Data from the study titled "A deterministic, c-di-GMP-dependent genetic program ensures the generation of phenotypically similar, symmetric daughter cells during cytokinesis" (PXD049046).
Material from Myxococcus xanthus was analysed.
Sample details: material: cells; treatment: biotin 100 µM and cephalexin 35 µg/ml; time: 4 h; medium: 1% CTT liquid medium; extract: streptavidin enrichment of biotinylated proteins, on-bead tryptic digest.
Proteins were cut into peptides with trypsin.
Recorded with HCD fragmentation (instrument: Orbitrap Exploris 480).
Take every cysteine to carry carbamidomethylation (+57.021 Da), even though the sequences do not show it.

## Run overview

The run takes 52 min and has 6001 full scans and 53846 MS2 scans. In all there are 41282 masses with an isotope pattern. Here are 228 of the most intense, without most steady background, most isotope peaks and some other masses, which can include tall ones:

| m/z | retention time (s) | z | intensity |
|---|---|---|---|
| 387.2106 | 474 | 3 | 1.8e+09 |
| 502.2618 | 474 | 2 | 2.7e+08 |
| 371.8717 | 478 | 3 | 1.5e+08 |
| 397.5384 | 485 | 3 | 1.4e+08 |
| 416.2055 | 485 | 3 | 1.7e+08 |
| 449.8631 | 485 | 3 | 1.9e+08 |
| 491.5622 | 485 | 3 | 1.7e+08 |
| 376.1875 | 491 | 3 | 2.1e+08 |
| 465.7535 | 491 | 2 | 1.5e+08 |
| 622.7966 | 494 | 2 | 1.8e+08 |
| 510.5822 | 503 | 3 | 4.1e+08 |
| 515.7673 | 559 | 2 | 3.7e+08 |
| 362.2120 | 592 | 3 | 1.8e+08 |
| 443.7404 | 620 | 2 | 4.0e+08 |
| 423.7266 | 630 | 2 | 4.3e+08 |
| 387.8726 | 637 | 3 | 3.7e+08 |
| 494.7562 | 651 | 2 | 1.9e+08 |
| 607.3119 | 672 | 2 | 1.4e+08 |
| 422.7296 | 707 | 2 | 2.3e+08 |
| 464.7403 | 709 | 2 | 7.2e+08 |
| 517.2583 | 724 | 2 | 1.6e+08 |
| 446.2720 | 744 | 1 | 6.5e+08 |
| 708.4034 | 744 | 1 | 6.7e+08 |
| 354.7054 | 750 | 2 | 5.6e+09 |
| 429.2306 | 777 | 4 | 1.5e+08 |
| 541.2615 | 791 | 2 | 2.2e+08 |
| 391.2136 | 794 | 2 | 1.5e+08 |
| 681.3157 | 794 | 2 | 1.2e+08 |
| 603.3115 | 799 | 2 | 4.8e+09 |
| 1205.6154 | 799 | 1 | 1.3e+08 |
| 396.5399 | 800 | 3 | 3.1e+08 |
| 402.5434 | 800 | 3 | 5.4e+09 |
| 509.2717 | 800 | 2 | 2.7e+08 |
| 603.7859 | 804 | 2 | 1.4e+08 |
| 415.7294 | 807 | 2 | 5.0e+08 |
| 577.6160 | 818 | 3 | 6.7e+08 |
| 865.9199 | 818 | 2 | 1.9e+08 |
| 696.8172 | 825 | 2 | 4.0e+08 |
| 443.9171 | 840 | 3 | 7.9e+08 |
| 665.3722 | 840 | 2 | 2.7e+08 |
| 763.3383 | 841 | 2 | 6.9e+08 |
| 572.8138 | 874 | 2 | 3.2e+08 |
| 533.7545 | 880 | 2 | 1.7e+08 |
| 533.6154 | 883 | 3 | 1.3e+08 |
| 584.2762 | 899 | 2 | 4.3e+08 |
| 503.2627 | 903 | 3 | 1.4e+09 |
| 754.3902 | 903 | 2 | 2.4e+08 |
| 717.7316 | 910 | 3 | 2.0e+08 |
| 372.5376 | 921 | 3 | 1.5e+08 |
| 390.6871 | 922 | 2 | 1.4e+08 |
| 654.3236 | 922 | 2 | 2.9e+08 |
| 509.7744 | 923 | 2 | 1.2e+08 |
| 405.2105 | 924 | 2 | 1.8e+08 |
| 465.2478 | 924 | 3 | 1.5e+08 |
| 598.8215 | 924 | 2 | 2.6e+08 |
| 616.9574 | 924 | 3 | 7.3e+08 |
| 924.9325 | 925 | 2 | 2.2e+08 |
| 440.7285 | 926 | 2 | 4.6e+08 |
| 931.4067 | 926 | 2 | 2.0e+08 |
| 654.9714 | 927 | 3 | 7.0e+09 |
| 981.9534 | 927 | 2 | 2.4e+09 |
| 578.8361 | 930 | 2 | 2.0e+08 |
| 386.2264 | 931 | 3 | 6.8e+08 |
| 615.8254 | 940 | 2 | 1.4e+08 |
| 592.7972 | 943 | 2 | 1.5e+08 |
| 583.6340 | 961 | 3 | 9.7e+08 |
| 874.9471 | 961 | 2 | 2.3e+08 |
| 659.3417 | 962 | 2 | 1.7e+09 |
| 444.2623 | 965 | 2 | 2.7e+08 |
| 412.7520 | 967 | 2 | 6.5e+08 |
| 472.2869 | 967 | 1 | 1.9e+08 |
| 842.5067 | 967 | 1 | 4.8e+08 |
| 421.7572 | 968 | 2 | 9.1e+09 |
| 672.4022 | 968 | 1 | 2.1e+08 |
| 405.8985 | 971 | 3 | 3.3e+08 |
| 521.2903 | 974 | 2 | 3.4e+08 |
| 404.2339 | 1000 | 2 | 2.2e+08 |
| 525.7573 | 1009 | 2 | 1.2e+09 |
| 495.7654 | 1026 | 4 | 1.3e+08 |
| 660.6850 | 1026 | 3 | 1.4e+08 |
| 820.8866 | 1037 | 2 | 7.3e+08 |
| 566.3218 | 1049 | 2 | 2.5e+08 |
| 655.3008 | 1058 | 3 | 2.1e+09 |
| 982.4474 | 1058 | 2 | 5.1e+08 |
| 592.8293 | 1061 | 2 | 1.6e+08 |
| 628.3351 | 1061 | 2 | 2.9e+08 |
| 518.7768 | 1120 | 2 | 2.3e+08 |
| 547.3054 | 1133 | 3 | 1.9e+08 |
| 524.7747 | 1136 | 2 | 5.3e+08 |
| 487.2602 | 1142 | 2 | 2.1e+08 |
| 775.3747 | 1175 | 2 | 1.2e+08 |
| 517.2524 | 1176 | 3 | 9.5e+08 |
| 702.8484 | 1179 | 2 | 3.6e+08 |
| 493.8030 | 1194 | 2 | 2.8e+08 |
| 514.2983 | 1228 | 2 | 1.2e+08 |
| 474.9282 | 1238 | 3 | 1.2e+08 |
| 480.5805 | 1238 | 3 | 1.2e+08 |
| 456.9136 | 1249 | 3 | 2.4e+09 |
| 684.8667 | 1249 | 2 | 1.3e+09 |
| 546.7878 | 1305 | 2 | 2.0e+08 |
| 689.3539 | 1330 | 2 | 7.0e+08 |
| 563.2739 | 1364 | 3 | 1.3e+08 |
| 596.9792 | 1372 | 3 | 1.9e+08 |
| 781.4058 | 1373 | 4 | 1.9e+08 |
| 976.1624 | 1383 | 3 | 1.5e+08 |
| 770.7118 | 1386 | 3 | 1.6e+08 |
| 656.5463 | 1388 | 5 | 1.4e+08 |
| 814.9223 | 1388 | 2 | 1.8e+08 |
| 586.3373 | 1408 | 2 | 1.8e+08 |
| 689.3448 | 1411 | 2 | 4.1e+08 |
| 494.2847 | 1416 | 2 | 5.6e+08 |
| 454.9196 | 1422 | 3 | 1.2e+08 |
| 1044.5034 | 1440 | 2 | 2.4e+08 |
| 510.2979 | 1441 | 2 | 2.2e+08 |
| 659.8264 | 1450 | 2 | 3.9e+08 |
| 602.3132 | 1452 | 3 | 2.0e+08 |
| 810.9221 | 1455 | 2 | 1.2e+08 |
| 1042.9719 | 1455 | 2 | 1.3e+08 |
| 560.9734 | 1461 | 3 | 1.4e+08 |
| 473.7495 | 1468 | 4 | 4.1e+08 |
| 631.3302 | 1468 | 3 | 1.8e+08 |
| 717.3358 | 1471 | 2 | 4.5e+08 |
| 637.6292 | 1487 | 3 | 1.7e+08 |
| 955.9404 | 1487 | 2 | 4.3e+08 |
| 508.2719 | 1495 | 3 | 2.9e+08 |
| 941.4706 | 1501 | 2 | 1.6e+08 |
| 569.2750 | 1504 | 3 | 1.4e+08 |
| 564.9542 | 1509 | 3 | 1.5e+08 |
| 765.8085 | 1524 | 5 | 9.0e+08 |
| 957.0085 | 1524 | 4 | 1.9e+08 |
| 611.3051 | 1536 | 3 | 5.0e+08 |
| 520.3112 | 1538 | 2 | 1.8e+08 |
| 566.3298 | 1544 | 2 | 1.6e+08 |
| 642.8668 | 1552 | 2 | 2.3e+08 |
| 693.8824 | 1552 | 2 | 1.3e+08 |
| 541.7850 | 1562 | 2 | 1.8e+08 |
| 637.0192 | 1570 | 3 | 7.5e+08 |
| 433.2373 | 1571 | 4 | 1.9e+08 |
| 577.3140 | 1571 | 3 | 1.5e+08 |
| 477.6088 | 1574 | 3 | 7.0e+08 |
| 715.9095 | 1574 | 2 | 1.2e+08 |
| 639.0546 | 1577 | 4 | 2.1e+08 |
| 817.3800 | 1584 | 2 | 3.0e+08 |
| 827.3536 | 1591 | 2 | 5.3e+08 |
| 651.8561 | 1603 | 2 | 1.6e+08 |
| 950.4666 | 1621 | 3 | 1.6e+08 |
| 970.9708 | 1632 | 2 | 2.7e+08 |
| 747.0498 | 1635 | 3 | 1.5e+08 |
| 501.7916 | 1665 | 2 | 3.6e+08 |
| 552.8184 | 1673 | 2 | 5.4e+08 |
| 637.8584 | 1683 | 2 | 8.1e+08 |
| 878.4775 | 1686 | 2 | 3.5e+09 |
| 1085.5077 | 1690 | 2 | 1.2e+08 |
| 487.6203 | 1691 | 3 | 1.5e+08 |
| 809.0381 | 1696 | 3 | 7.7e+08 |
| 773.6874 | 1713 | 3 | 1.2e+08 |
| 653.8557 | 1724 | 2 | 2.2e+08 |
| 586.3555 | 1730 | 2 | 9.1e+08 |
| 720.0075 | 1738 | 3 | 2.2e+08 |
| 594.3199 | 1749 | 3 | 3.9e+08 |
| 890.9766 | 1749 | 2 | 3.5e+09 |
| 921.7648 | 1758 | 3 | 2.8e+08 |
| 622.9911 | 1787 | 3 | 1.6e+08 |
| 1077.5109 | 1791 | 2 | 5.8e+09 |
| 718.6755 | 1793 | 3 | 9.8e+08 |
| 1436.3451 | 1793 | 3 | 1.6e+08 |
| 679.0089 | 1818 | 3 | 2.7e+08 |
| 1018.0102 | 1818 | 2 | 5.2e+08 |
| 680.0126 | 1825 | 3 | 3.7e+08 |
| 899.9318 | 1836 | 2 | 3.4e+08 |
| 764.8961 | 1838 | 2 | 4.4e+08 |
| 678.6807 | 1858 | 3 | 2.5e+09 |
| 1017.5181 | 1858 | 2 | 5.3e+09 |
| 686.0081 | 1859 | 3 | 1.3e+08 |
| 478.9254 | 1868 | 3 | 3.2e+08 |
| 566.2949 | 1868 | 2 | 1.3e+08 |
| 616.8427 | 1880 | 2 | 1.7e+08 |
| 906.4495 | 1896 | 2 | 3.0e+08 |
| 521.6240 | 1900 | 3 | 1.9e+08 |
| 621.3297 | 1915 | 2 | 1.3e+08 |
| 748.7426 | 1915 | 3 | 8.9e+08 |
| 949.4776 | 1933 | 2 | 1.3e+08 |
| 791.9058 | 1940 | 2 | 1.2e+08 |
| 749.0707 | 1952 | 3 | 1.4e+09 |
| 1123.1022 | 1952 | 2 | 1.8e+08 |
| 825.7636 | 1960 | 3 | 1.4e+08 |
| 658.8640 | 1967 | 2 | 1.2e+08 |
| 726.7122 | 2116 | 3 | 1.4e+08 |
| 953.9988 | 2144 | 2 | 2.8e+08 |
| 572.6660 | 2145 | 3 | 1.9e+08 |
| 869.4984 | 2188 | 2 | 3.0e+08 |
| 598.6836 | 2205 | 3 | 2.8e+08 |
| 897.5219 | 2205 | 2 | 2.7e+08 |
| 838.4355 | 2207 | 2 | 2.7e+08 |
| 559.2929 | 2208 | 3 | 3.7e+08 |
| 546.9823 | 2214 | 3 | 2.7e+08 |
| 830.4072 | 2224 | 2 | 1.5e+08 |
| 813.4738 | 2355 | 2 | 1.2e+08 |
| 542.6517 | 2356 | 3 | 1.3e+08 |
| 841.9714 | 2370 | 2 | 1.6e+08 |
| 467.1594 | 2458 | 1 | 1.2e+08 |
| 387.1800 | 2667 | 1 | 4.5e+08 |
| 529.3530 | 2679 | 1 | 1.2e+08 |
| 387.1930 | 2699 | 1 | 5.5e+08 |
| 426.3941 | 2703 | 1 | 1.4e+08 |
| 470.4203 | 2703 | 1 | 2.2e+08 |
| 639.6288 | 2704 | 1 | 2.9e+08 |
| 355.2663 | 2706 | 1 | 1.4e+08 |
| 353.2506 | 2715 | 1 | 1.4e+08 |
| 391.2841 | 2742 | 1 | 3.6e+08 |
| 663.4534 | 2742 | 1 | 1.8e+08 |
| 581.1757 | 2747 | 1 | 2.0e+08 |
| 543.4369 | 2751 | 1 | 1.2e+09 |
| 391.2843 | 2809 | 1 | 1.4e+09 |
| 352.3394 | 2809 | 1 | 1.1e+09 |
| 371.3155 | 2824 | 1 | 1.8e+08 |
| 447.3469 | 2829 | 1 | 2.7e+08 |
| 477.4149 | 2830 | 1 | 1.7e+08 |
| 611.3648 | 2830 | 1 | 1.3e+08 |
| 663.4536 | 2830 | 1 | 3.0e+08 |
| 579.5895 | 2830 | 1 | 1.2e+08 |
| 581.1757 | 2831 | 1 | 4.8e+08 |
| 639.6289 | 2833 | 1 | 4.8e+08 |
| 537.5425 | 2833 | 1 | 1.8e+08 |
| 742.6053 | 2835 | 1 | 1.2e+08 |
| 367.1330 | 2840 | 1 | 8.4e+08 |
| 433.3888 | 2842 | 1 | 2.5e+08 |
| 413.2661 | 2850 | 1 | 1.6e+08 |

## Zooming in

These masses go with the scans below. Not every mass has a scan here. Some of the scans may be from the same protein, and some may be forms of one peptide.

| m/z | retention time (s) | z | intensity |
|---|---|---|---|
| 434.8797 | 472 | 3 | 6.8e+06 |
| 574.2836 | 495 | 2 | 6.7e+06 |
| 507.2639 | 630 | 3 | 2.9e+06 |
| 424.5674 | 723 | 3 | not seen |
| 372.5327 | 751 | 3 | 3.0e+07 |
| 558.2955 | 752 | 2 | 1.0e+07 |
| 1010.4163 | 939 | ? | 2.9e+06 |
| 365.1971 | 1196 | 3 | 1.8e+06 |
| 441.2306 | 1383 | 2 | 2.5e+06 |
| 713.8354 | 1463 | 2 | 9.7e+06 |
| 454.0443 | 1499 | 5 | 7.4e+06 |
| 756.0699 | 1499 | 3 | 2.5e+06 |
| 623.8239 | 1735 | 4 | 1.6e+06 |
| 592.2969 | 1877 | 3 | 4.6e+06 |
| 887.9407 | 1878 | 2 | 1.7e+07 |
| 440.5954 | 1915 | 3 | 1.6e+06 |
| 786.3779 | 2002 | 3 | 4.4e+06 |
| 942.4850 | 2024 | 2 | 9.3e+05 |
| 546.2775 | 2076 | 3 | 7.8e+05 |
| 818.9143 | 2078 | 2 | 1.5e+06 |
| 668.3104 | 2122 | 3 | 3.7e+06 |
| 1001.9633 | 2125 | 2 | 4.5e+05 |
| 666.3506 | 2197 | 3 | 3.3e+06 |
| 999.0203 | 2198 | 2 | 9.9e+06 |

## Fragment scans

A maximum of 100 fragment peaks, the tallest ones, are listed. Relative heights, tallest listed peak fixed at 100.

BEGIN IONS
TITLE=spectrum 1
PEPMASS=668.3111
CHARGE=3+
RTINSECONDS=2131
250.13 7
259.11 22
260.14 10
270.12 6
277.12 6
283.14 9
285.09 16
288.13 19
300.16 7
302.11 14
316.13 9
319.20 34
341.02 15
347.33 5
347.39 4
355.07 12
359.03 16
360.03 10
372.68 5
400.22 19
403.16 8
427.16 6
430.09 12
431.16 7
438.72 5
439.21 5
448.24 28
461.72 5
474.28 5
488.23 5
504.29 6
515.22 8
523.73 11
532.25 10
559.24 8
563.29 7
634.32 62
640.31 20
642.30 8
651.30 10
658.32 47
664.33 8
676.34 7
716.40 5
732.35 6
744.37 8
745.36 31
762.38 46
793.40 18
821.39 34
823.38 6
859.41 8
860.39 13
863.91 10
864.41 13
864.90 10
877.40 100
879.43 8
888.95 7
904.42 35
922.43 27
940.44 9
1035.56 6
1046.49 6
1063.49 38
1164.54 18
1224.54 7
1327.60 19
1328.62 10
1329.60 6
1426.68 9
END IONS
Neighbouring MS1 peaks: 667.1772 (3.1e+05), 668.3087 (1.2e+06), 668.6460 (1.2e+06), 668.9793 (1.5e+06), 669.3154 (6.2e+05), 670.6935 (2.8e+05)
Identified fragments: 319.20 (y3), 448.24 (y4), 634.32 (y5), 762.38 (y6), 877.40 (y7), 439.21 (y7²⁺), 1063.49 (y8), 532.25 (y8²⁺), 1164.54 (y9), 1327.60 (y10), 1426.68 (y11), 863.91 (y14²⁺), 277.12 (b2), 676.34 (b6), 940.44 (b8), 744.37 (y6-H2O), 745.36 (y6-NH3), 372.68 (y6-H2O²⁺), 860.39 (y7-NH3), 523.73 (y8-NH3²⁺), 259.11 (b2-H2O), 316.13 (b3-H2O), 431.16 (b4-H2O), 559.24 (b5-H2O), 658.32 (b6-H2O), 821.39 (b7-H2O), 922.43 (b8-H2O), 461.72 (b8-H2O²⁺), 1224.54 (b10-NH3), 260.14 (int. TW-CO), 270.12 (int. TW-H2O), 288.13 (int. TW), 302.11 (int. WD), 400.22 (int. GDKV), 403.16 (int. TWD), 864.41 (y14²⁺ isotope)
Proposed peptide: EFGDKVYTWDQWEATK (confidence 0.99)

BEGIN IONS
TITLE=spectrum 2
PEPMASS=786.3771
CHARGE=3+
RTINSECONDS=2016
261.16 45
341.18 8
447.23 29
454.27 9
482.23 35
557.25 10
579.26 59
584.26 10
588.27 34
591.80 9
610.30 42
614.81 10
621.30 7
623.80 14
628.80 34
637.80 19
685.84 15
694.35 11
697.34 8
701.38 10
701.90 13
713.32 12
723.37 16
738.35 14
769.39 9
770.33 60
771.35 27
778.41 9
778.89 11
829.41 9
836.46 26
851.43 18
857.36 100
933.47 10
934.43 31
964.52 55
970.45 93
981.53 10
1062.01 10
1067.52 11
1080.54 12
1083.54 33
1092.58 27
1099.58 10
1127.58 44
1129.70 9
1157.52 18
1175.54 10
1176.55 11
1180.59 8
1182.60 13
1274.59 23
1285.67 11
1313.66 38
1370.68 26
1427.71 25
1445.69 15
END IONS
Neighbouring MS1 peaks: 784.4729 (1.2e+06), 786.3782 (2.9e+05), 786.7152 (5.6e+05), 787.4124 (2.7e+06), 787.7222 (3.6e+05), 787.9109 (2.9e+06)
Identified fragments: 584.26 (y4), 713.32 (y5), 770.33 (y6), 857.36 (y7), 970.45 (y8), 1083.54 (y9), 1182.60 (y10), 591.80 (y10²⁺), 769.39 (y14²⁺), 1062.01 (y19²⁺), 934.43 (b8), 1175.54 (b11), 588.27 (b11²⁺), 1274.59 (b12), 637.80 (b12²⁺), 694.35 (b13²⁺), 1157.52 (b11-H2O), 579.26 (b11-H2O²⁺), 628.80 (b12-H2O²⁺), 1370.68 (b13-NH3), 685.84 (b13-NH3²⁺), 341.18 (int. PGSV), 1176.55 (b11 isotope)
Proposed peptide: YADQDKVNPGSVILSGEMMFR (confidence 0.99)

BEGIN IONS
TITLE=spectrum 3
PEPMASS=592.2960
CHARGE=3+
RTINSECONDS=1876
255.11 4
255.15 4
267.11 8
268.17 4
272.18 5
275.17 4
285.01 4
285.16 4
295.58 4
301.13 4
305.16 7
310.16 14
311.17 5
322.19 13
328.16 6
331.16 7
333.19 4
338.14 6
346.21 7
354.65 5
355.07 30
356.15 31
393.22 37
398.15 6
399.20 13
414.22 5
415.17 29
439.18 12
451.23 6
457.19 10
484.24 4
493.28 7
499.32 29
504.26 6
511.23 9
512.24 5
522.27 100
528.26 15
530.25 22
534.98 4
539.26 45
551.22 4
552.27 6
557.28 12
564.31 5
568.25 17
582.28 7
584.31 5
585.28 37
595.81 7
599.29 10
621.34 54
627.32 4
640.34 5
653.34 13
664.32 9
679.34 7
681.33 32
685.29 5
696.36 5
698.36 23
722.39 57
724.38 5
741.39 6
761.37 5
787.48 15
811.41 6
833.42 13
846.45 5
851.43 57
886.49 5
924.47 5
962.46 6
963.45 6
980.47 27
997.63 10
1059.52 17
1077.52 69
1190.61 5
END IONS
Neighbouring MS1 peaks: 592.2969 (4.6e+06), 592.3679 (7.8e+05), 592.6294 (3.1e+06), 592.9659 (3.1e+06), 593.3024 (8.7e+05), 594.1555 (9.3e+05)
Identified fragments: 322.19 (y2), 393.22 (y3), 522.27 (y4), 621.34 (y5), 311.17 (y5²⁺), 722.39 (y6), 851.43 (y7), 980.47 (y8), 1077.52 (y9), 539.26 (y9²⁺), 1190.61 (y10), 595.81 (y10²⁺), 285.16 (b3), 399.20 (b4), 585.28 (b5), 698.36 (b6), 305.16 (y2-NH3), 504.26 (y4-H2O), 833.42 (y7-H2O), 962.46 (y8-H2O), 963.45 (y8-NH3), 1059.52 (y9-H2O), 568.25 (b5-NH3), 681.33 (b6-NH3), 557.28 (a5), 301.13 (int. NW), 356.15 (int. PEE), 414.22 (int. NWL), 415.17 (int. NNW), 457.19 (int. PEET), 528.26 (int. NNWL)
Proposed peptide: AVNNWLPEETVEAFR (confidence 0.99)

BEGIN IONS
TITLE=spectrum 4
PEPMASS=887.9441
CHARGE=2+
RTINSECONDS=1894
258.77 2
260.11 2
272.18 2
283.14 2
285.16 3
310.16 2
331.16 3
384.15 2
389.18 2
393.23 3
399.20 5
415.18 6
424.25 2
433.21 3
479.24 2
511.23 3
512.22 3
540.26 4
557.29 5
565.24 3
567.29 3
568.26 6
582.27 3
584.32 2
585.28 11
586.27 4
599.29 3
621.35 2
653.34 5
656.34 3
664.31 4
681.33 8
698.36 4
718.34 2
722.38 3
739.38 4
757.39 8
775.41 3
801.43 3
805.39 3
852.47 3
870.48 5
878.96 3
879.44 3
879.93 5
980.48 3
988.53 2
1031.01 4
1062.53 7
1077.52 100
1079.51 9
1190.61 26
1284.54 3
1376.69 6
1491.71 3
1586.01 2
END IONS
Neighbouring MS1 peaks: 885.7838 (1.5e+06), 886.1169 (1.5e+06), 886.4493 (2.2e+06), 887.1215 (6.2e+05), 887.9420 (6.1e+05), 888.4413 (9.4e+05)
Same neutral mass as scan 3, at another charge and at about the same time. Recurring here: that scan's b5, b6, y3, y5, y6, y8, y9 and y10.
Identified fragments: 393.23 (y3), 621.35 (y5), 722.38 (y6), 980.48 (y8), 1077.52 (y9), 1190.61 (y10), 1376.69 (y11), 285.16 (b3), 399.20 (b4), 585.28 (b5), 698.36 (b6), 568.26 (b5-NH3), 681.33 (b6-NH3), 557.29 (a5), 879.44 (parent-NH3²⁺), 879.93 (parent-NH3²⁺ isotope)
Proposed peptide: AVNNWLPEETVEAFR (confidence 0.99)

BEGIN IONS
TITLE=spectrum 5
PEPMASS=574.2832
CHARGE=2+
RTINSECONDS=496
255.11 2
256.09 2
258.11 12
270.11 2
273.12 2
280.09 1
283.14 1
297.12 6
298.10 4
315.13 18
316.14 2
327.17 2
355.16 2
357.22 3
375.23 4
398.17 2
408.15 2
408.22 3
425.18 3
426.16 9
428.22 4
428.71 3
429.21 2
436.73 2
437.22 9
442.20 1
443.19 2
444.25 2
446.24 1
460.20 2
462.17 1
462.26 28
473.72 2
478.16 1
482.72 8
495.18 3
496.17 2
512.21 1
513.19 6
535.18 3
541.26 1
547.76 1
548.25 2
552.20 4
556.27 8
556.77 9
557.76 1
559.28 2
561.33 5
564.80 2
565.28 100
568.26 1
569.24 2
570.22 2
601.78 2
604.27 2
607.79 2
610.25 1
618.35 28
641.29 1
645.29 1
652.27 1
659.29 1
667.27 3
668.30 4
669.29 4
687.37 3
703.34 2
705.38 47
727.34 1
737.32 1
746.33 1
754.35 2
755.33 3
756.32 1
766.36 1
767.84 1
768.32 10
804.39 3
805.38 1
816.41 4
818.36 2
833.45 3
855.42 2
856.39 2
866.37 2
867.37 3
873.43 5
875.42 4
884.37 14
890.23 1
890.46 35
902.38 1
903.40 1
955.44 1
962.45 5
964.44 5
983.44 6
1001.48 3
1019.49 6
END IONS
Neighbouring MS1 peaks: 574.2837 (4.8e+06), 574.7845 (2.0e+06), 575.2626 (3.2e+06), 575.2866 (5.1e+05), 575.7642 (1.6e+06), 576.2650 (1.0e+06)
Identified fragments: 375.23 (y3), 462.26 (y4), 561.33 (y5), 618.35 (y6), 705.38 (y7), 833.45 (y8), 890.46 (y9), 1019.49 (y10), 258.11 (b2), 315.13 (b3), 443.19 (b4), 902.38 (b9), 357.22 (y3-H2O), 444.25 (y4-H2O), 687.37 (y7-H2O), 816.41 (y8-NH3), 408.22 (y8-H2O²⁺), 873.43 (y9-NH3), 436.73 (y9-H2O²⁺), 437.22 (y9-NH3²⁺), 1001.48 (y10-H2O), 297.12 (b3-H2O), 298.10 (b3-NH3), 425.18 (b4-H2O), 426.16 (b4-NH3), 512.21 (b5-H2O), 513.19 (b5-NH3), 569.24 (b6-H2O), 570.22 (b6-NH3), 668.30 (b7-H2O), 669.29 (b7-NH3), 755.33 (b8-H2O), 756.32 (b8-NH3), 884.37 (b9-H2O), 983.44 (b10-H2O), 565.28 (parent-H2O²⁺)
Proposed peptide: QEGQSGVSEVK (confidence 0.99)
Further peaks fit a co-eluting peptide: NASATVNEDAR, 2+, precursor 574.27. Ions: 273.12 (b3), 604.27 (y5), 703.34 (y6), 804.39 (y7), 875.42 (y8), 962.45 (y9)

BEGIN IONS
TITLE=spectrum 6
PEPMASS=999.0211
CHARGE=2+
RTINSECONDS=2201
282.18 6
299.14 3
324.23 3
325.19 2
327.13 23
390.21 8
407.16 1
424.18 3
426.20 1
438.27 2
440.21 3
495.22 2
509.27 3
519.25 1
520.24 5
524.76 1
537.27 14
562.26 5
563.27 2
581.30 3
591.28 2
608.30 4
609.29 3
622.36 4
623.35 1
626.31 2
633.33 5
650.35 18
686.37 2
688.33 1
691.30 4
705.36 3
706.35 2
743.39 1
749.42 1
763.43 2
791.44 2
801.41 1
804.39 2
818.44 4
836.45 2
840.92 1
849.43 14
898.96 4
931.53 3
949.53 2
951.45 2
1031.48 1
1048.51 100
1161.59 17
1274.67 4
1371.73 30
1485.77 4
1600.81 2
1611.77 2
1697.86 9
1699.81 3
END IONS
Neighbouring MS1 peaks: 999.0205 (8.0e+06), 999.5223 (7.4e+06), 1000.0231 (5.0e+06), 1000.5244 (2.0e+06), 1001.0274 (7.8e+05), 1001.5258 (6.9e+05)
Identified fragments: 390.21 (y4), 562.26 (y6), 691.30 (y7), 804.39 (y8), 951.45 (y9), 1048.51 (y10), 524.76 (y10²⁺), 1161.59 (y11), 581.30 (y11²⁺), 1274.67 (y12), 1371.73 (y13), 686.37 (y13²⁺), 1485.77 (y14), 743.39 (y14²⁺), 1600.81 (y15), 1697.86 (y16), 849.43 (y16²⁺), 898.96 (y17²⁺), 626.31 (b6), 836.45 (b8), 949.53 (b9), 1031.48 (y10-NH3), 840.92 (y16-NH3²⁺), 282.18 (b3-H2O), 608.30 (b6-H2O), 609.29 (b6-NH3), 705.36 (b7-H2O), 706.35 (b7-NH3), 818.44 (b8-H2O), 931.53 (b9-H2O), 324.23 (int. PII), 325.19 (int. NPI), 327.13 (int. PDN), 424.18 (int. PDNP), 426.20 (int. VPDN), 438.27 (int. NPII), 440.21 (int. DNPI), 537.27 (int. PDNPI), 650.35 (int. PDNPII)
Proposed peptide: LSVPDNPIIPFIEGDGTGR (confidence 0.99)

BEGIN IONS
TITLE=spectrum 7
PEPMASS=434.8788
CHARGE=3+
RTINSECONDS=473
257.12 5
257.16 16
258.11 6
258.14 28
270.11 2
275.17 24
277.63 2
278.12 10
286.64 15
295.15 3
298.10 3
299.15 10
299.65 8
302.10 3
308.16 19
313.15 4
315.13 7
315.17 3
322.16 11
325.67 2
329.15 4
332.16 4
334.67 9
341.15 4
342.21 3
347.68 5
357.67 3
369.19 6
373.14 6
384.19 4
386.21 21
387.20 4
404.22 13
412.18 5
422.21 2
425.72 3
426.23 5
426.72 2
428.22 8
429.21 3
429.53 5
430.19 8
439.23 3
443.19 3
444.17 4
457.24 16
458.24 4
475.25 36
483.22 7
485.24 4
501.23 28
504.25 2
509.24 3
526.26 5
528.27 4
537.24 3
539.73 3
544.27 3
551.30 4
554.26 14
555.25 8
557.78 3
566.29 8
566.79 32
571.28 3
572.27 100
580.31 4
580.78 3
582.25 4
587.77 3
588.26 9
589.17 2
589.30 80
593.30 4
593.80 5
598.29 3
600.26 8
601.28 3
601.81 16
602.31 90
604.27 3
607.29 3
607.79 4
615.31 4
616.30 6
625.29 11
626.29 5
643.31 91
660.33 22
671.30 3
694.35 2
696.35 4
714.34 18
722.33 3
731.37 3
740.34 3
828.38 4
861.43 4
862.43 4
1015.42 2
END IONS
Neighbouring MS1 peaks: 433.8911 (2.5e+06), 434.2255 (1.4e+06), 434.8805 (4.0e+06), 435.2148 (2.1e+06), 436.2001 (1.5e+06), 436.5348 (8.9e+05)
Identified fragments: 275.17 (y2), 404.22 (y3), 475.25 (y4), 589.30 (y5), 295.15 (y5²⁺), 660.33 (y6), 731.37 (y7), 580.78 (y11²⁺), 616.30 (y12²⁺), 457.24 (b5), 572.27 (b6), 286.64 (b6²⁺), 643.31 (b7), 322.16 (b7²⁺), 714.34 (b8), 357.67 (b8²⁺), 828.38 (b9), 257.16 (y2-H2O), 258.14 (y2-NH3), 386.21 (y3-H2O), 571.28 (y5-H2O), 1015.42 (y10-NH3), 607.29 (y12-H2O²⁺), 607.79 (y12-NH3²⁺), 439.23 (b5-H2O), 554.26 (b6-H2O), 277.63 (b6-H2O²⁺), 278.12 (b6-NH3²⁺), 625.29 (b7-H2O), 626.29 (b7-NH3), 313.15 (b7-H2O²⁺), 544.27 (a6), 615.31 (a7), 429.21 (parent-NH3³⁺), 257.12 (int. AAN), 258.11 (int. EQ), 302.10 (int. GED), 315.13 (int. NAE), 315.17 (int. KGE), 329.15 (int. AEQ), 373.14 (int. GEDA), 430.19 (int. KGED), 443.19 (int. NAEQ)
Proposed peptide: AAKGEDAANAEQK (confidence 0.99)

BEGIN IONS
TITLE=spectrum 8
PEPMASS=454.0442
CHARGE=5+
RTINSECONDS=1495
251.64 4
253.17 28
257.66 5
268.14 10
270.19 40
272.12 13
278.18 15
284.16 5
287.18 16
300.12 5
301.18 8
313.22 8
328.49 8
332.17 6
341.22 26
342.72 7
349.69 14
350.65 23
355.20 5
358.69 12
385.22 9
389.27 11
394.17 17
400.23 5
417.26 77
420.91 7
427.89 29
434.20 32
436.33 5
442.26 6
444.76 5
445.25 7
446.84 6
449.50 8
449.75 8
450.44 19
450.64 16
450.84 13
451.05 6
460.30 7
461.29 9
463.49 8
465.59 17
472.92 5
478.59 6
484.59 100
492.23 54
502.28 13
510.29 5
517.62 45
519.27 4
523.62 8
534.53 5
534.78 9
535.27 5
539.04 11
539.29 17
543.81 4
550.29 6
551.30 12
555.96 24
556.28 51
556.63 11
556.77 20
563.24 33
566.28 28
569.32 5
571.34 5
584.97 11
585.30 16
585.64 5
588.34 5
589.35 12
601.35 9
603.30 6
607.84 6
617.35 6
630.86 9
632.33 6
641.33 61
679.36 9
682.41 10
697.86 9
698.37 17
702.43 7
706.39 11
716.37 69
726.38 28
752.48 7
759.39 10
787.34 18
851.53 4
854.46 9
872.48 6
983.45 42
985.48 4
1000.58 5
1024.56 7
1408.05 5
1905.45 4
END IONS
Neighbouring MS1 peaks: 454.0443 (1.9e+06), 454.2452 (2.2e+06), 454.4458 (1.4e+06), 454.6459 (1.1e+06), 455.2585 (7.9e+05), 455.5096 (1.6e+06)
Identified fragments: 434.20 (y4), 563.24 (y5), 350.65 (y6²⁺), 787.34 (y7), 394.17 (y7²⁺), 983.45 (y9), 492.23 (y9²⁺), 328.49 (y9³⁺), 556.28 (y10²⁺), 641.33 (y12²⁺), 427.89 (y12³⁺), 697.86 (y13²⁺), 465.59 (y13³⁺), 726.38 (y14²⁺), 484.59 (y14³⁺), 517.62 (y15³⁺), 555.96 (y16³⁺), 584.97 (y17³⁺), 270.19 (b2), 417.26 (b3), 257.66 (b4²⁺), 601.35 (b5), 301.18 (b5²⁺), 716.37 (b6), 358.69 (b6²⁺), 632.33 (y12-H2O²⁺), 253.17 (b2-NH3), 400.23 (b3-NH3), 698.37 (b6-H2O), 349.69 (b6-H2O²⁺), 854.46 (b8-H2O), 1024.56 (b10-H2O), 569.32 (b11-H2O²⁺), 389.27 (a3), 450.44 (parent-H2O⁵⁺), 450.64 (parent-NH3⁵⁺), 272.12 (int. DVG), 300.12 (int. PSD), 341.22 (int. GLGI), 450.84 (parent-NH3⁵⁺ isotope), 451.05 (parent-NH3⁵⁺ 2nd isotope)
Proposed peptide: IRFPSDVGLGIKPVSHEGSDR (confidence 0.99)

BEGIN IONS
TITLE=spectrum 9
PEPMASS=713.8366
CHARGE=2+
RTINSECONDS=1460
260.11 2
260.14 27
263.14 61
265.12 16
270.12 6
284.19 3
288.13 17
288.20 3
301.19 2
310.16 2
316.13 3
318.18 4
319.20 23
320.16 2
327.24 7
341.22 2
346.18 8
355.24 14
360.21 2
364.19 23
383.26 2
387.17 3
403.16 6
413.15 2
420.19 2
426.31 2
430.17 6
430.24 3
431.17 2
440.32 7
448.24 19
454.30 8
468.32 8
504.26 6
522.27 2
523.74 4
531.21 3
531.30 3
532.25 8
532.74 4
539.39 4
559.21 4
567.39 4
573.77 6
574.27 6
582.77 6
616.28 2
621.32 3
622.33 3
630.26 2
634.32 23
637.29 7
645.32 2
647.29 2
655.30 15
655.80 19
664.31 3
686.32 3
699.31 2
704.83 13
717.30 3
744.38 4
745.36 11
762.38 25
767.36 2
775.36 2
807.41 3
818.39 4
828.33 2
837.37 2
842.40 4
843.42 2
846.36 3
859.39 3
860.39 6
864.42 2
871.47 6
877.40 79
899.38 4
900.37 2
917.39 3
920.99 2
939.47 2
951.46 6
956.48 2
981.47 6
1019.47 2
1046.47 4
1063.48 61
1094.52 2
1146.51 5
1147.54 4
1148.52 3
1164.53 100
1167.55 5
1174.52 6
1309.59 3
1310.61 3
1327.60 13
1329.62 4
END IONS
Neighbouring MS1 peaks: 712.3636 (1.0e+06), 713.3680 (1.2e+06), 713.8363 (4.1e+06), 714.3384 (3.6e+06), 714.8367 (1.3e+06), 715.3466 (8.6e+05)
Relative to scan 1, the neutral mass is about 576.25 Da lighter. Shared peaks include scan 1's y4, y5, y6, y7, y8, y8²⁺, y9 and y10. Shifted by that mass: that scan's b8 to 364.19 (b3 here).
Identified fragments: 319.20 (y3), 448.24 (y4), 634.32 (y5), 762.38 (y6), 877.40 (y7), 1063.48 (y8), 532.25 (y8²⁺), 1164.53 (y9), 582.77 (y9²⁺), 1327.60 (y10), 664.31 (y10²⁺), 263.14 (b2), 364.19 (b3), 301.19 (y3-H2O), 745.36 (y6-NH3), 859.39 (y7-H2O), 523.74 (y8-NH3²⁺), 1146.51 (y9-H2O), 573.77 (y9-H2O²⁺), 1309.59 (y10-H2O), 655.30 (y10-H2O²⁺), 346.18 (b3-H2O), 647.29 (b5-H2O), 704.83 (parent-H2O²⁺), 260.14 (int. TW-CO), 265.12 (int. YT), 270.12 (int. TW-H2O), 288.13 (int. TW), 316.13 (int. WE), 387.17 (int. WEA), 403.16 (int. TWD), 430.17 (int. WDQ), 559.21 (int. DQWE), 574.27 (y9-H2O²⁺ isotope), 655.80 (y10-H2O²⁺ isotope)
Proposed peptide: VYTWDQWEATK (confidence 0.99)

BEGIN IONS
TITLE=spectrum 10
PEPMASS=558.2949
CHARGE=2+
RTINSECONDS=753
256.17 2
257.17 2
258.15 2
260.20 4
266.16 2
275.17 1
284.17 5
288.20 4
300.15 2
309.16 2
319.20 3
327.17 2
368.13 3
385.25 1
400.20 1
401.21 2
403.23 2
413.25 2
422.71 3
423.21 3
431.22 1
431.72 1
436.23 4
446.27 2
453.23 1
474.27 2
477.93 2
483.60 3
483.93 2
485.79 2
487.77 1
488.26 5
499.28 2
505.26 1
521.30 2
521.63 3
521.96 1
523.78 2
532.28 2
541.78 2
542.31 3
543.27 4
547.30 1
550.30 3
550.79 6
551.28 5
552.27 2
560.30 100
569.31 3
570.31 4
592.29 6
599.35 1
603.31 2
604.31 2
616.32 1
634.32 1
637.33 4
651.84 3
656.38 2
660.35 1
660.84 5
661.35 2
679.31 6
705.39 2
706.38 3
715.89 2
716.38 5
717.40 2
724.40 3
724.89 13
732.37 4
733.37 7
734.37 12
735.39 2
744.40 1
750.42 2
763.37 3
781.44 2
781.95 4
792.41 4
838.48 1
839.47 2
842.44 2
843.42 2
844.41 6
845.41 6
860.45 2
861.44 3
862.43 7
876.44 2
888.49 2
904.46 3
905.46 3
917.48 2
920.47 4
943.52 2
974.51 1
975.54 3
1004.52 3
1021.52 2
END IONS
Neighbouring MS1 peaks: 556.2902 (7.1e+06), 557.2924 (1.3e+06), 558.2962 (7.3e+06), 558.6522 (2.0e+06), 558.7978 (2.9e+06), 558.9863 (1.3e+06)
Identified fragments: 284.17 (y2), 569.31 (y5), 732.37 (y6), 256.17 (b3), 547.30 (b5), 717.40 (b7), 266.16 (y2-H2O), 552.27 (y5-NH3)
Proposed peptide: AAIQYAVDHK (confidence 0.90)

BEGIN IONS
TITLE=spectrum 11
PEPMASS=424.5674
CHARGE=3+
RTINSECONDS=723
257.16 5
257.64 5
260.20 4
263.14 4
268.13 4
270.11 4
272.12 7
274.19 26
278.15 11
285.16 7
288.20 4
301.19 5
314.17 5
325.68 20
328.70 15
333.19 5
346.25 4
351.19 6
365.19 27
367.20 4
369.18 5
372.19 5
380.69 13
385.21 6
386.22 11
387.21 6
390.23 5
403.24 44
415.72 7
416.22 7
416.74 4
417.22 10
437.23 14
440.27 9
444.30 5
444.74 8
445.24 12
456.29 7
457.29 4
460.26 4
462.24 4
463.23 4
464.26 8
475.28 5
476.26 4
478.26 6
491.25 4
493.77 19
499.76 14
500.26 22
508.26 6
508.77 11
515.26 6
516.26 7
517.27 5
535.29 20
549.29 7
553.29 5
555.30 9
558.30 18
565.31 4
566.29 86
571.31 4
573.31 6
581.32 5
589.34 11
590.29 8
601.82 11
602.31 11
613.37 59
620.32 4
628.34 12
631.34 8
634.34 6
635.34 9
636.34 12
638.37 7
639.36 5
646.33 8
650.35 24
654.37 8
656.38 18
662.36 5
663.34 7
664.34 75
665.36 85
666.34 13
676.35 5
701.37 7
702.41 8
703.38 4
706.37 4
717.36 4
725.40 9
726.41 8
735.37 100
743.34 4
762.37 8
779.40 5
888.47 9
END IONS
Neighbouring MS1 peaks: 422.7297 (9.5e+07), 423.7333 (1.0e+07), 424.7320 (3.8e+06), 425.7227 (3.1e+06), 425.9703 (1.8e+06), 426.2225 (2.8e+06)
Identified fragments: 440.27 (y3), 555.30 (y4), 278.15 (y4²⁺), 654.37 (y5), 888.47 (y7), 444.74 (y7²⁺), 508.77 (y8²⁺), 565.31 (y9²⁺), 549.29 (b10²⁺), 499.76 (y8-H2O²⁺), 500.26 (y8-NH3²⁺), 367.20 (b4-NH3)
Proposed peptide: AAIQYAVDHKR (confidence 0.90)

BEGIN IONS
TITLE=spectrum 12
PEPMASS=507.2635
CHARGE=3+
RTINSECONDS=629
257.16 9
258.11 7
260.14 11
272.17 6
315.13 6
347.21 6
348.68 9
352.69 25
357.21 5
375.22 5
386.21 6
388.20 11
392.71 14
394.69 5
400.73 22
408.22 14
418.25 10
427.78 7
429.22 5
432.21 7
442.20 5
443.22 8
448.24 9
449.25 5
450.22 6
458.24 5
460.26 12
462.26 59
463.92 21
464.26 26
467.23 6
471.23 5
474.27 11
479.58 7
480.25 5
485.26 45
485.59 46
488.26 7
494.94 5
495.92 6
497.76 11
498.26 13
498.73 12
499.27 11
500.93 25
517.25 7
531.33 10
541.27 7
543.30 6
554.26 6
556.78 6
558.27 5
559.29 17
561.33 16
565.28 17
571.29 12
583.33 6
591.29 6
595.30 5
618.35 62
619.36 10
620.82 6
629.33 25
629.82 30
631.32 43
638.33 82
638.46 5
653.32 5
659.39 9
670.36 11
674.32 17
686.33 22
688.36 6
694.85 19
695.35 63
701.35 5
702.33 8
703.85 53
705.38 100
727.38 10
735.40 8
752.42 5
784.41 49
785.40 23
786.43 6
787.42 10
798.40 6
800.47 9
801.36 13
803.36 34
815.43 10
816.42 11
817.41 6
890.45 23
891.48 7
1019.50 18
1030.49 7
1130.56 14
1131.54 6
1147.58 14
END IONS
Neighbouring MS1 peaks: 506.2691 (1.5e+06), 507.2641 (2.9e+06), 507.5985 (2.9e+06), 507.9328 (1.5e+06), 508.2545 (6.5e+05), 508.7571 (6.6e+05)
Against scan 5, this peptide measures about 372.22 Da heavier. Shared peaks include that scan's y3, y4, y5, y6, y7, y9 and y10.
Identified fragments: 375.22 (y3), 462.26 (y4), 561.33 (y5), 618.35 (y6), 705.38 (y7), 890.45 (y9), 1019.50 (y10), 638.33 (y12²⁺), 703.85 (y13²⁺), 357.21 (y3-H2O), 815.43 (y8-H2O), 408.22 (y8-H2O²⁺), 565.28 (y11-H2O²⁺), 629.33 (y12-H2O²⁺), 629.82 (y12-NH3²⁺), 694.85 (y13-H2O²⁺), 471.23 (b9-H2O²⁺), 257.16 (int. KQ), 258.11 (int. QE), 260.14 (int. MK), 315.13 (int. QEG), 386.21 (int. KQE), 388.20 (int. MKQ), 443.22 (int. KQEG), 517.25 (int. MKQE)
Proposed peptide: LMKQEGQSGVSEVK (confidence 0.99)

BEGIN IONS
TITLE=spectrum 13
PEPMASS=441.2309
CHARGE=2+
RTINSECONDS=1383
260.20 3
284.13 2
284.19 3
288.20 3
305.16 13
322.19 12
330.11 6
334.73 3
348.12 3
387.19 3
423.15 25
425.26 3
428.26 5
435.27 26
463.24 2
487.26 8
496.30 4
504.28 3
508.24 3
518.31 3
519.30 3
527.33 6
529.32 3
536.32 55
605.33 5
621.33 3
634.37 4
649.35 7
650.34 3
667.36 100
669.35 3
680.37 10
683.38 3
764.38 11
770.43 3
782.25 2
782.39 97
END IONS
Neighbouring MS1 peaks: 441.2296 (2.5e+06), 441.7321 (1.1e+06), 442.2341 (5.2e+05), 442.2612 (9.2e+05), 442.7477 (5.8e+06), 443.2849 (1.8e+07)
Identified fragments: 322.19 (y2), 435.27 (y3), 536.32 (y4), 667.36 (y5), 782.39 (y6), 305.16 (y2-NH3), 518.31 (y4-H2O), 649.35 (y5-H2O), 764.38 (y6-H2O), 330.11 (int. DMT-H2O), 348.12 (int. DMT)
Proposed peptide: VDMTIFR (confidence 0.99)

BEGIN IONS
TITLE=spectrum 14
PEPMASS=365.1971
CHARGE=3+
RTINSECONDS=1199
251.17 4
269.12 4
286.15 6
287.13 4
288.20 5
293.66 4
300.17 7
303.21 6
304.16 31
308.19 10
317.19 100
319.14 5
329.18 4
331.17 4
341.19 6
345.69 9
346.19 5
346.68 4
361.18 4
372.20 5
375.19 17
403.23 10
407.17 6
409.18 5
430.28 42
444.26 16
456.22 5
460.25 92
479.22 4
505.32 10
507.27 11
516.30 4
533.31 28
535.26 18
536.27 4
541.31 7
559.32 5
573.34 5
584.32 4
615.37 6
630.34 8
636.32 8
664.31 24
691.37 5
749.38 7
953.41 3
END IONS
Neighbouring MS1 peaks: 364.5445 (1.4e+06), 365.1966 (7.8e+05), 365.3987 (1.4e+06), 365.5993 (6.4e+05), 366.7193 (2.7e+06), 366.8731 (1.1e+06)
Identified fragments: 317.19 (y3), 430.28 (y4), 559.32 (y5), 372.20 (b3), 535.26 (b4), 664.31 (b5), 300.17 (y3-NH3), 541.31 (y5-H2O), 507.27 (a4), 636.32 (a5), 407.17 (int. WGY)
Proposed peptide: KWGYELAAR (confidence 0.98)

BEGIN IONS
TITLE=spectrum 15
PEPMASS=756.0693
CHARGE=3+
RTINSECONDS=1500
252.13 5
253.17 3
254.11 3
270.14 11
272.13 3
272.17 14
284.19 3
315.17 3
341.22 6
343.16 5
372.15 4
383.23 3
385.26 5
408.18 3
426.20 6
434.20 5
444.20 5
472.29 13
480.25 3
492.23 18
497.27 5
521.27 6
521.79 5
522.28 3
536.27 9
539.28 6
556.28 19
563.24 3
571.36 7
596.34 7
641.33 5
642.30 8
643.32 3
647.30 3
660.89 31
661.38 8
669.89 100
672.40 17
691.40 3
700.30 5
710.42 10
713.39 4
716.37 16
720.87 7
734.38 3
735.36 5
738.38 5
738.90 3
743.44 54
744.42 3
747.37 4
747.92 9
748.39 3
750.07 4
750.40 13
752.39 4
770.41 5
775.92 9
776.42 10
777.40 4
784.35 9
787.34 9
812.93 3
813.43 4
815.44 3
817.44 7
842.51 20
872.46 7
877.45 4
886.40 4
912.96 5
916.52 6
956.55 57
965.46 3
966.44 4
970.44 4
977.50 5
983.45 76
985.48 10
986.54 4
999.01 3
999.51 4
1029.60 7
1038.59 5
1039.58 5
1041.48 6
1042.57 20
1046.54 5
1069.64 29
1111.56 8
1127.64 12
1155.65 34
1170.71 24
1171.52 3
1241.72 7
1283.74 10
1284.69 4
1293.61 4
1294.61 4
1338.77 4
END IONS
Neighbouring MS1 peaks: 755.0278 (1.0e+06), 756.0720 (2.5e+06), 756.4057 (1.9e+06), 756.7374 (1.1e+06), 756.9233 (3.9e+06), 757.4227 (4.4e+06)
Same neutral mass as scan 8, at another charge and at about the same time. The peaks in common include scan 8's b6, y4, y5, y7, y9, y9²⁺, y10²⁺ and y12²⁺.
Identified fragments: 434.20 (y4), 563.24 (y5), 700.30 (y6), 787.34 (y7), 886.40 (y8), 983.45 (y9), 492.23 (y9²⁺), 1111.56 (y10), 556.28 (y10²⁺), 641.33 (y12²⁺), 775.92 (y15²⁺), 999.01 (y19²⁺), 716.37 (b6), 815.44 (b7), 872.46 (b8), 1042.57 (b10), 521.79 (b10²⁺), 1155.65 (b11), 1283.74 (b12), 1046.54 (b20²⁺), 253.17 (b2-NH3), 750.07 (parent-H2O³⁺), 750.40 (parent-NH3³⁺), 341.22 (int. GLGI), 776.42 (y15²⁺ isotope), 999.51 (y19²⁺ isotope)
Proposed peptide: IRFPSDVGLGIKPVSHEGSDR (confidence 0.99)

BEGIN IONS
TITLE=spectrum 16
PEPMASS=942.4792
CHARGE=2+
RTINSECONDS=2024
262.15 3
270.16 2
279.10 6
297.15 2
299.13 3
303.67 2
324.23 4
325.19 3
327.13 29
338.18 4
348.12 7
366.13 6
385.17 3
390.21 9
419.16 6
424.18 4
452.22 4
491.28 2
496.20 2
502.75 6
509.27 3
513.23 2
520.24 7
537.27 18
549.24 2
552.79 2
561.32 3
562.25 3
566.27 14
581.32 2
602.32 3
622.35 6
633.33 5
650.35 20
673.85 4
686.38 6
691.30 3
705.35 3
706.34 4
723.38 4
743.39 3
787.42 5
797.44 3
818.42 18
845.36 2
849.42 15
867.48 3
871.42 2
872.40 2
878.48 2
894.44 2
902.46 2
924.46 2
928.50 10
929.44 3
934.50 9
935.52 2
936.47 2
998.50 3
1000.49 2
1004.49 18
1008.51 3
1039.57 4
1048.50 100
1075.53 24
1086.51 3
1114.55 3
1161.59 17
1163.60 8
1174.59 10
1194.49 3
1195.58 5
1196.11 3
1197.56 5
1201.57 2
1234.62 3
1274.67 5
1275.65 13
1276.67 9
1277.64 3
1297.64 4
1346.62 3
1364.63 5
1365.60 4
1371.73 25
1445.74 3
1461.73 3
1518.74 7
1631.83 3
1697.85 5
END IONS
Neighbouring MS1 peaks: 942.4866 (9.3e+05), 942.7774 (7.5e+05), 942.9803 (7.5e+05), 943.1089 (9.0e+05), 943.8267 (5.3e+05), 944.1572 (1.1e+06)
Compared with scan 6, the neutral mass is about 113.08 Da lighter. Shared peaks include scan 6's y10, y11, y12, y13, y13²⁺, y14²⁺, y16 and y16²⁺. Shifted by that mass: scan 6's b6 to 513.23 (b5 here).
Identified fragments: 390.21 (y4), 562.25 (y6), 691.30 (y7), 1048.50 (y10), 1161.59 (y11), 1274.67 (y12), 1371.73 (y13), 686.38 (y13²⁺), 743.39 (y14²⁺), 1697.85 (y16), 849.42 (y16²⁺), 513.23 (b5), 496.20 (b5-NH3), 705.35 (b7-H2O), 706.34 (b7-NH3), 324.23 (int. PII), 325.19 (int. NPI), 327.13 (int. PDN), 424.18 (int. PDNP), 537.27 (int. PDNPI), 650.35 (int. PDNPII)
Proposed peptide: SVPDNPIIPFIEGDGTGR (confidence 0.99)

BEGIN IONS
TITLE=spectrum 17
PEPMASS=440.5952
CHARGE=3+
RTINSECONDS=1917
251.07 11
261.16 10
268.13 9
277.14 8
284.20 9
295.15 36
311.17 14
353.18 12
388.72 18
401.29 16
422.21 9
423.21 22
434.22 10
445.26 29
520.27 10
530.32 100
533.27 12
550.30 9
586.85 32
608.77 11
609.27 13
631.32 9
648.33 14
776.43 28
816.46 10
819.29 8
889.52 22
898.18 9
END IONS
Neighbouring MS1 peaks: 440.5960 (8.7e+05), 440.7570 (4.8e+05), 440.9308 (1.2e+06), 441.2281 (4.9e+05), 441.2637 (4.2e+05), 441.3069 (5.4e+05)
Identified fragments: 520.27 (y4), 648.33 (y5), 776.43 (y6), 388.72 (y6²⁺), 889.52 (y7), 445.26 (y7²⁺), 530.32 (y9²⁺), 586.85 (y10²⁺), 261.16 (b2), 631.32 (y5-NH3), 284.20 (int. LGL), 533.27 (int. KQEF)
Proposed peptide: FLGLLKQEFPK (confidence 0.50); or FLGILKQEFPK (confidence 0.50)
Leucine and isoleucine cannot be told apart here.

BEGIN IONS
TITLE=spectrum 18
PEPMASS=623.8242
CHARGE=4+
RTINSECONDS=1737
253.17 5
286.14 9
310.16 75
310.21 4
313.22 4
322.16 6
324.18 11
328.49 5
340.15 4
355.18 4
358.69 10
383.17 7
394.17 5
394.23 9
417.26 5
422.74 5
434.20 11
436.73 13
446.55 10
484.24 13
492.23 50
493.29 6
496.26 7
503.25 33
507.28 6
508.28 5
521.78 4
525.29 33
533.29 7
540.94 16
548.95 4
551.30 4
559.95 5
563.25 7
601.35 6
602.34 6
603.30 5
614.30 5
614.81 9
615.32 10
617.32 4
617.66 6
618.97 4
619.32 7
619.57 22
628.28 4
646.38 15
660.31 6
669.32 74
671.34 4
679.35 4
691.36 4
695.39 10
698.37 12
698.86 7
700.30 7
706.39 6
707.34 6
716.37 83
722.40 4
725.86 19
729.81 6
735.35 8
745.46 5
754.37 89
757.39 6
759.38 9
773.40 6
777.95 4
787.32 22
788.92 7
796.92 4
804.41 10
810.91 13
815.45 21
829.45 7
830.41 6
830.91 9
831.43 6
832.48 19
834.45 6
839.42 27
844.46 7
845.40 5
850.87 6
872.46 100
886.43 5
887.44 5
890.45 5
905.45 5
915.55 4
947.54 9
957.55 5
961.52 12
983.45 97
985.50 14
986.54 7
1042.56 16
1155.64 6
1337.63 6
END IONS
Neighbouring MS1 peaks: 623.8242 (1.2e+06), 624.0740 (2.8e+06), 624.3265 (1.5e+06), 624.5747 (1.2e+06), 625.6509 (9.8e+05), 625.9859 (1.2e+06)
Compared with scan 15, this peptide measures about 226.08 Da heavier. Recurring here: that scan's b10, b11, y4, y5, y6, y7, y9 and y9²⁺. Moved by the same mass, divided by the ion's charge: scan 15's y10 to 1337.63, y10²⁺ to 669.32, y12²⁺ to 754.37.
Identified fragments: 434.20 (y4), 563.25 (y5), 700.30 (y6), 787.32 (y7), 394.17 (y7²⁺), 983.45 (y9), 492.23 (y9²⁺), 328.49 (y9³⁺), 1337.63 (y10), 669.32 (y10²⁺), 446.55 (y10³⁺), 725.86 (y11²⁺), 484.24 (y11³⁺), 754.37 (y12²⁺), 503.25 (y12³⁺), 810.91 (y13²⁺), 540.94 (y13³⁺), 839.42 (y14²⁺), 559.95 (y14³⁺), 660.31 (y17³⁺), 417.26 (b3), 601.35 (b5), 716.37 (b6), 358.69 (b6²⁺), 815.45 (b7), 872.46 (b8), 436.73 (b8²⁺), 1042.56 (b10), 1155.64 (b11), 773.40 (b20³⁺), 830.41 (y14-H2O²⁺), 830.91 (y14-NH3²⁺), 253.17 (b2-NH3), 698.37 (b6-H2O), 844.46 (b14-H2O²⁺), 619.32 (parent-H2O⁴⁺), 619.57 (parent-NH3⁴⁺), 831.43 (parent³⁺), 525.29 (int. GIK(+226.08)), 551.30 (int. K(+226.08)PV)
Proposed peptide: IRFPSDVGLGIK(+226.08)PVSHEGSDR (confidence 0.90)

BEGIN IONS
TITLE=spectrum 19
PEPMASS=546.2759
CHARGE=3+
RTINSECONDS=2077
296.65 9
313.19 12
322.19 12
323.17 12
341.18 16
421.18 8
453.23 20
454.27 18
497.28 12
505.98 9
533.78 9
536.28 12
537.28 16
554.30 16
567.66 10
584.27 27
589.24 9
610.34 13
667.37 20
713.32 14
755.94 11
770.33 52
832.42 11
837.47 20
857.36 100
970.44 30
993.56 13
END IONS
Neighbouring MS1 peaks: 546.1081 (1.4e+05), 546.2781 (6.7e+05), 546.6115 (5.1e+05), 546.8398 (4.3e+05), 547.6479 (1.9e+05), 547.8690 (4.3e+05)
Relative to scan 2, this peptide measures about 720.30 Da lighter. Recurring here: scan 2's y4, y5, y6, y7 and y8. Shifted by that mass: that scan's b12 to 554.30 (b6 here).
Identified fragments: 322.19 (y2), 453.23 (y3), 584.27 (y4), 713.32 (y5), 770.33 (y6), 857.36 (y7), 970.44 (y8), 554.30 (b6), 667.37 (b7), 536.28 (b6-H2O), 341.18 (int. PGSV), 454.27 (int. PGSVI)
Proposed peptide: VNPGSVILSGEMMFR (confidence 0.99)

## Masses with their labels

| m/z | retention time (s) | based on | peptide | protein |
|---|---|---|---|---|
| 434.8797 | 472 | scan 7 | AAKGEDAANAEQK | icd |
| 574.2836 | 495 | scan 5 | QEGQSGVSEVK | icd |
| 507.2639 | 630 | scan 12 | LMKQEGQSGVSEVK | icd |
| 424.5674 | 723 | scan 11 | AAIQYAVDHKR | icd |
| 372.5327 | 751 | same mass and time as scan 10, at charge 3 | AAIQYAVDHK | icd |
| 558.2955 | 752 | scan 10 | AAIQYAVDHK | icd |
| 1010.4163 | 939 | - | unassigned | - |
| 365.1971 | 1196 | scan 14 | KWGYELAAR | icd |
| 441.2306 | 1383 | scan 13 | VDMTIFR | icd |
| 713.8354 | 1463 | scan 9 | VYTWDQWEATK | icd |
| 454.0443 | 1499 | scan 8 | IRFPSDVGLGIKPVSHEGSDR | icd |
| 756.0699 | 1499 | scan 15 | IRFPSDVGLGIKPVSHEGSDR | icd |
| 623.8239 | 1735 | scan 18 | IRFPSDVGLGIK(+226.08)PVSHEGSDR | icd |
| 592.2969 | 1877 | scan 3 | AVNNWLPEETVEAFR | icd |
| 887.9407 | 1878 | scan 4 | AVNNWLPEETVEAFR | icd |
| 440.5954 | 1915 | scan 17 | FLGLLKQEFPK (I or L uncertain) | icd |
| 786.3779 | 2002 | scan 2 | YADQDKVNPGSVILSGEMMFR | icd |
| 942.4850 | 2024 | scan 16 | SVPDNPIIPFIEGDGTGR | icd |
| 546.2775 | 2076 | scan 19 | VNPGSVILSGEMMFR | icd |
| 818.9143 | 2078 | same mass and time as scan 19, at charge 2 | VNPGSVILSGEMMFR | icd |
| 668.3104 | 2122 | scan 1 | EFGDKVYTWDQWEATK | icd |
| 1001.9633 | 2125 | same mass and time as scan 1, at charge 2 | EFGDKVYTWDQWEATK | icd |
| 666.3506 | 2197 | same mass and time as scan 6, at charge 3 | LSVPDNPIIPFIEGDGTGR | icd |
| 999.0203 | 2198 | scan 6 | LSVPDNPIIPFIEGDGTGR | icd |

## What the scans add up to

- Scans 1, 2, 3, 4, 5, 6, 7, 8, 9, 10, 11, 12, 13, 14, 15, 16, 17, 18 and 19: 16 peptides of Isocitrate dehydrogenase [NADP] (icd, Q1D6J3). These scans cover residues 17-35, 73-87, 141-147, 169-179, 184-204, 208-218, 239-276, 356-376 and 407-420 of its 432 residues.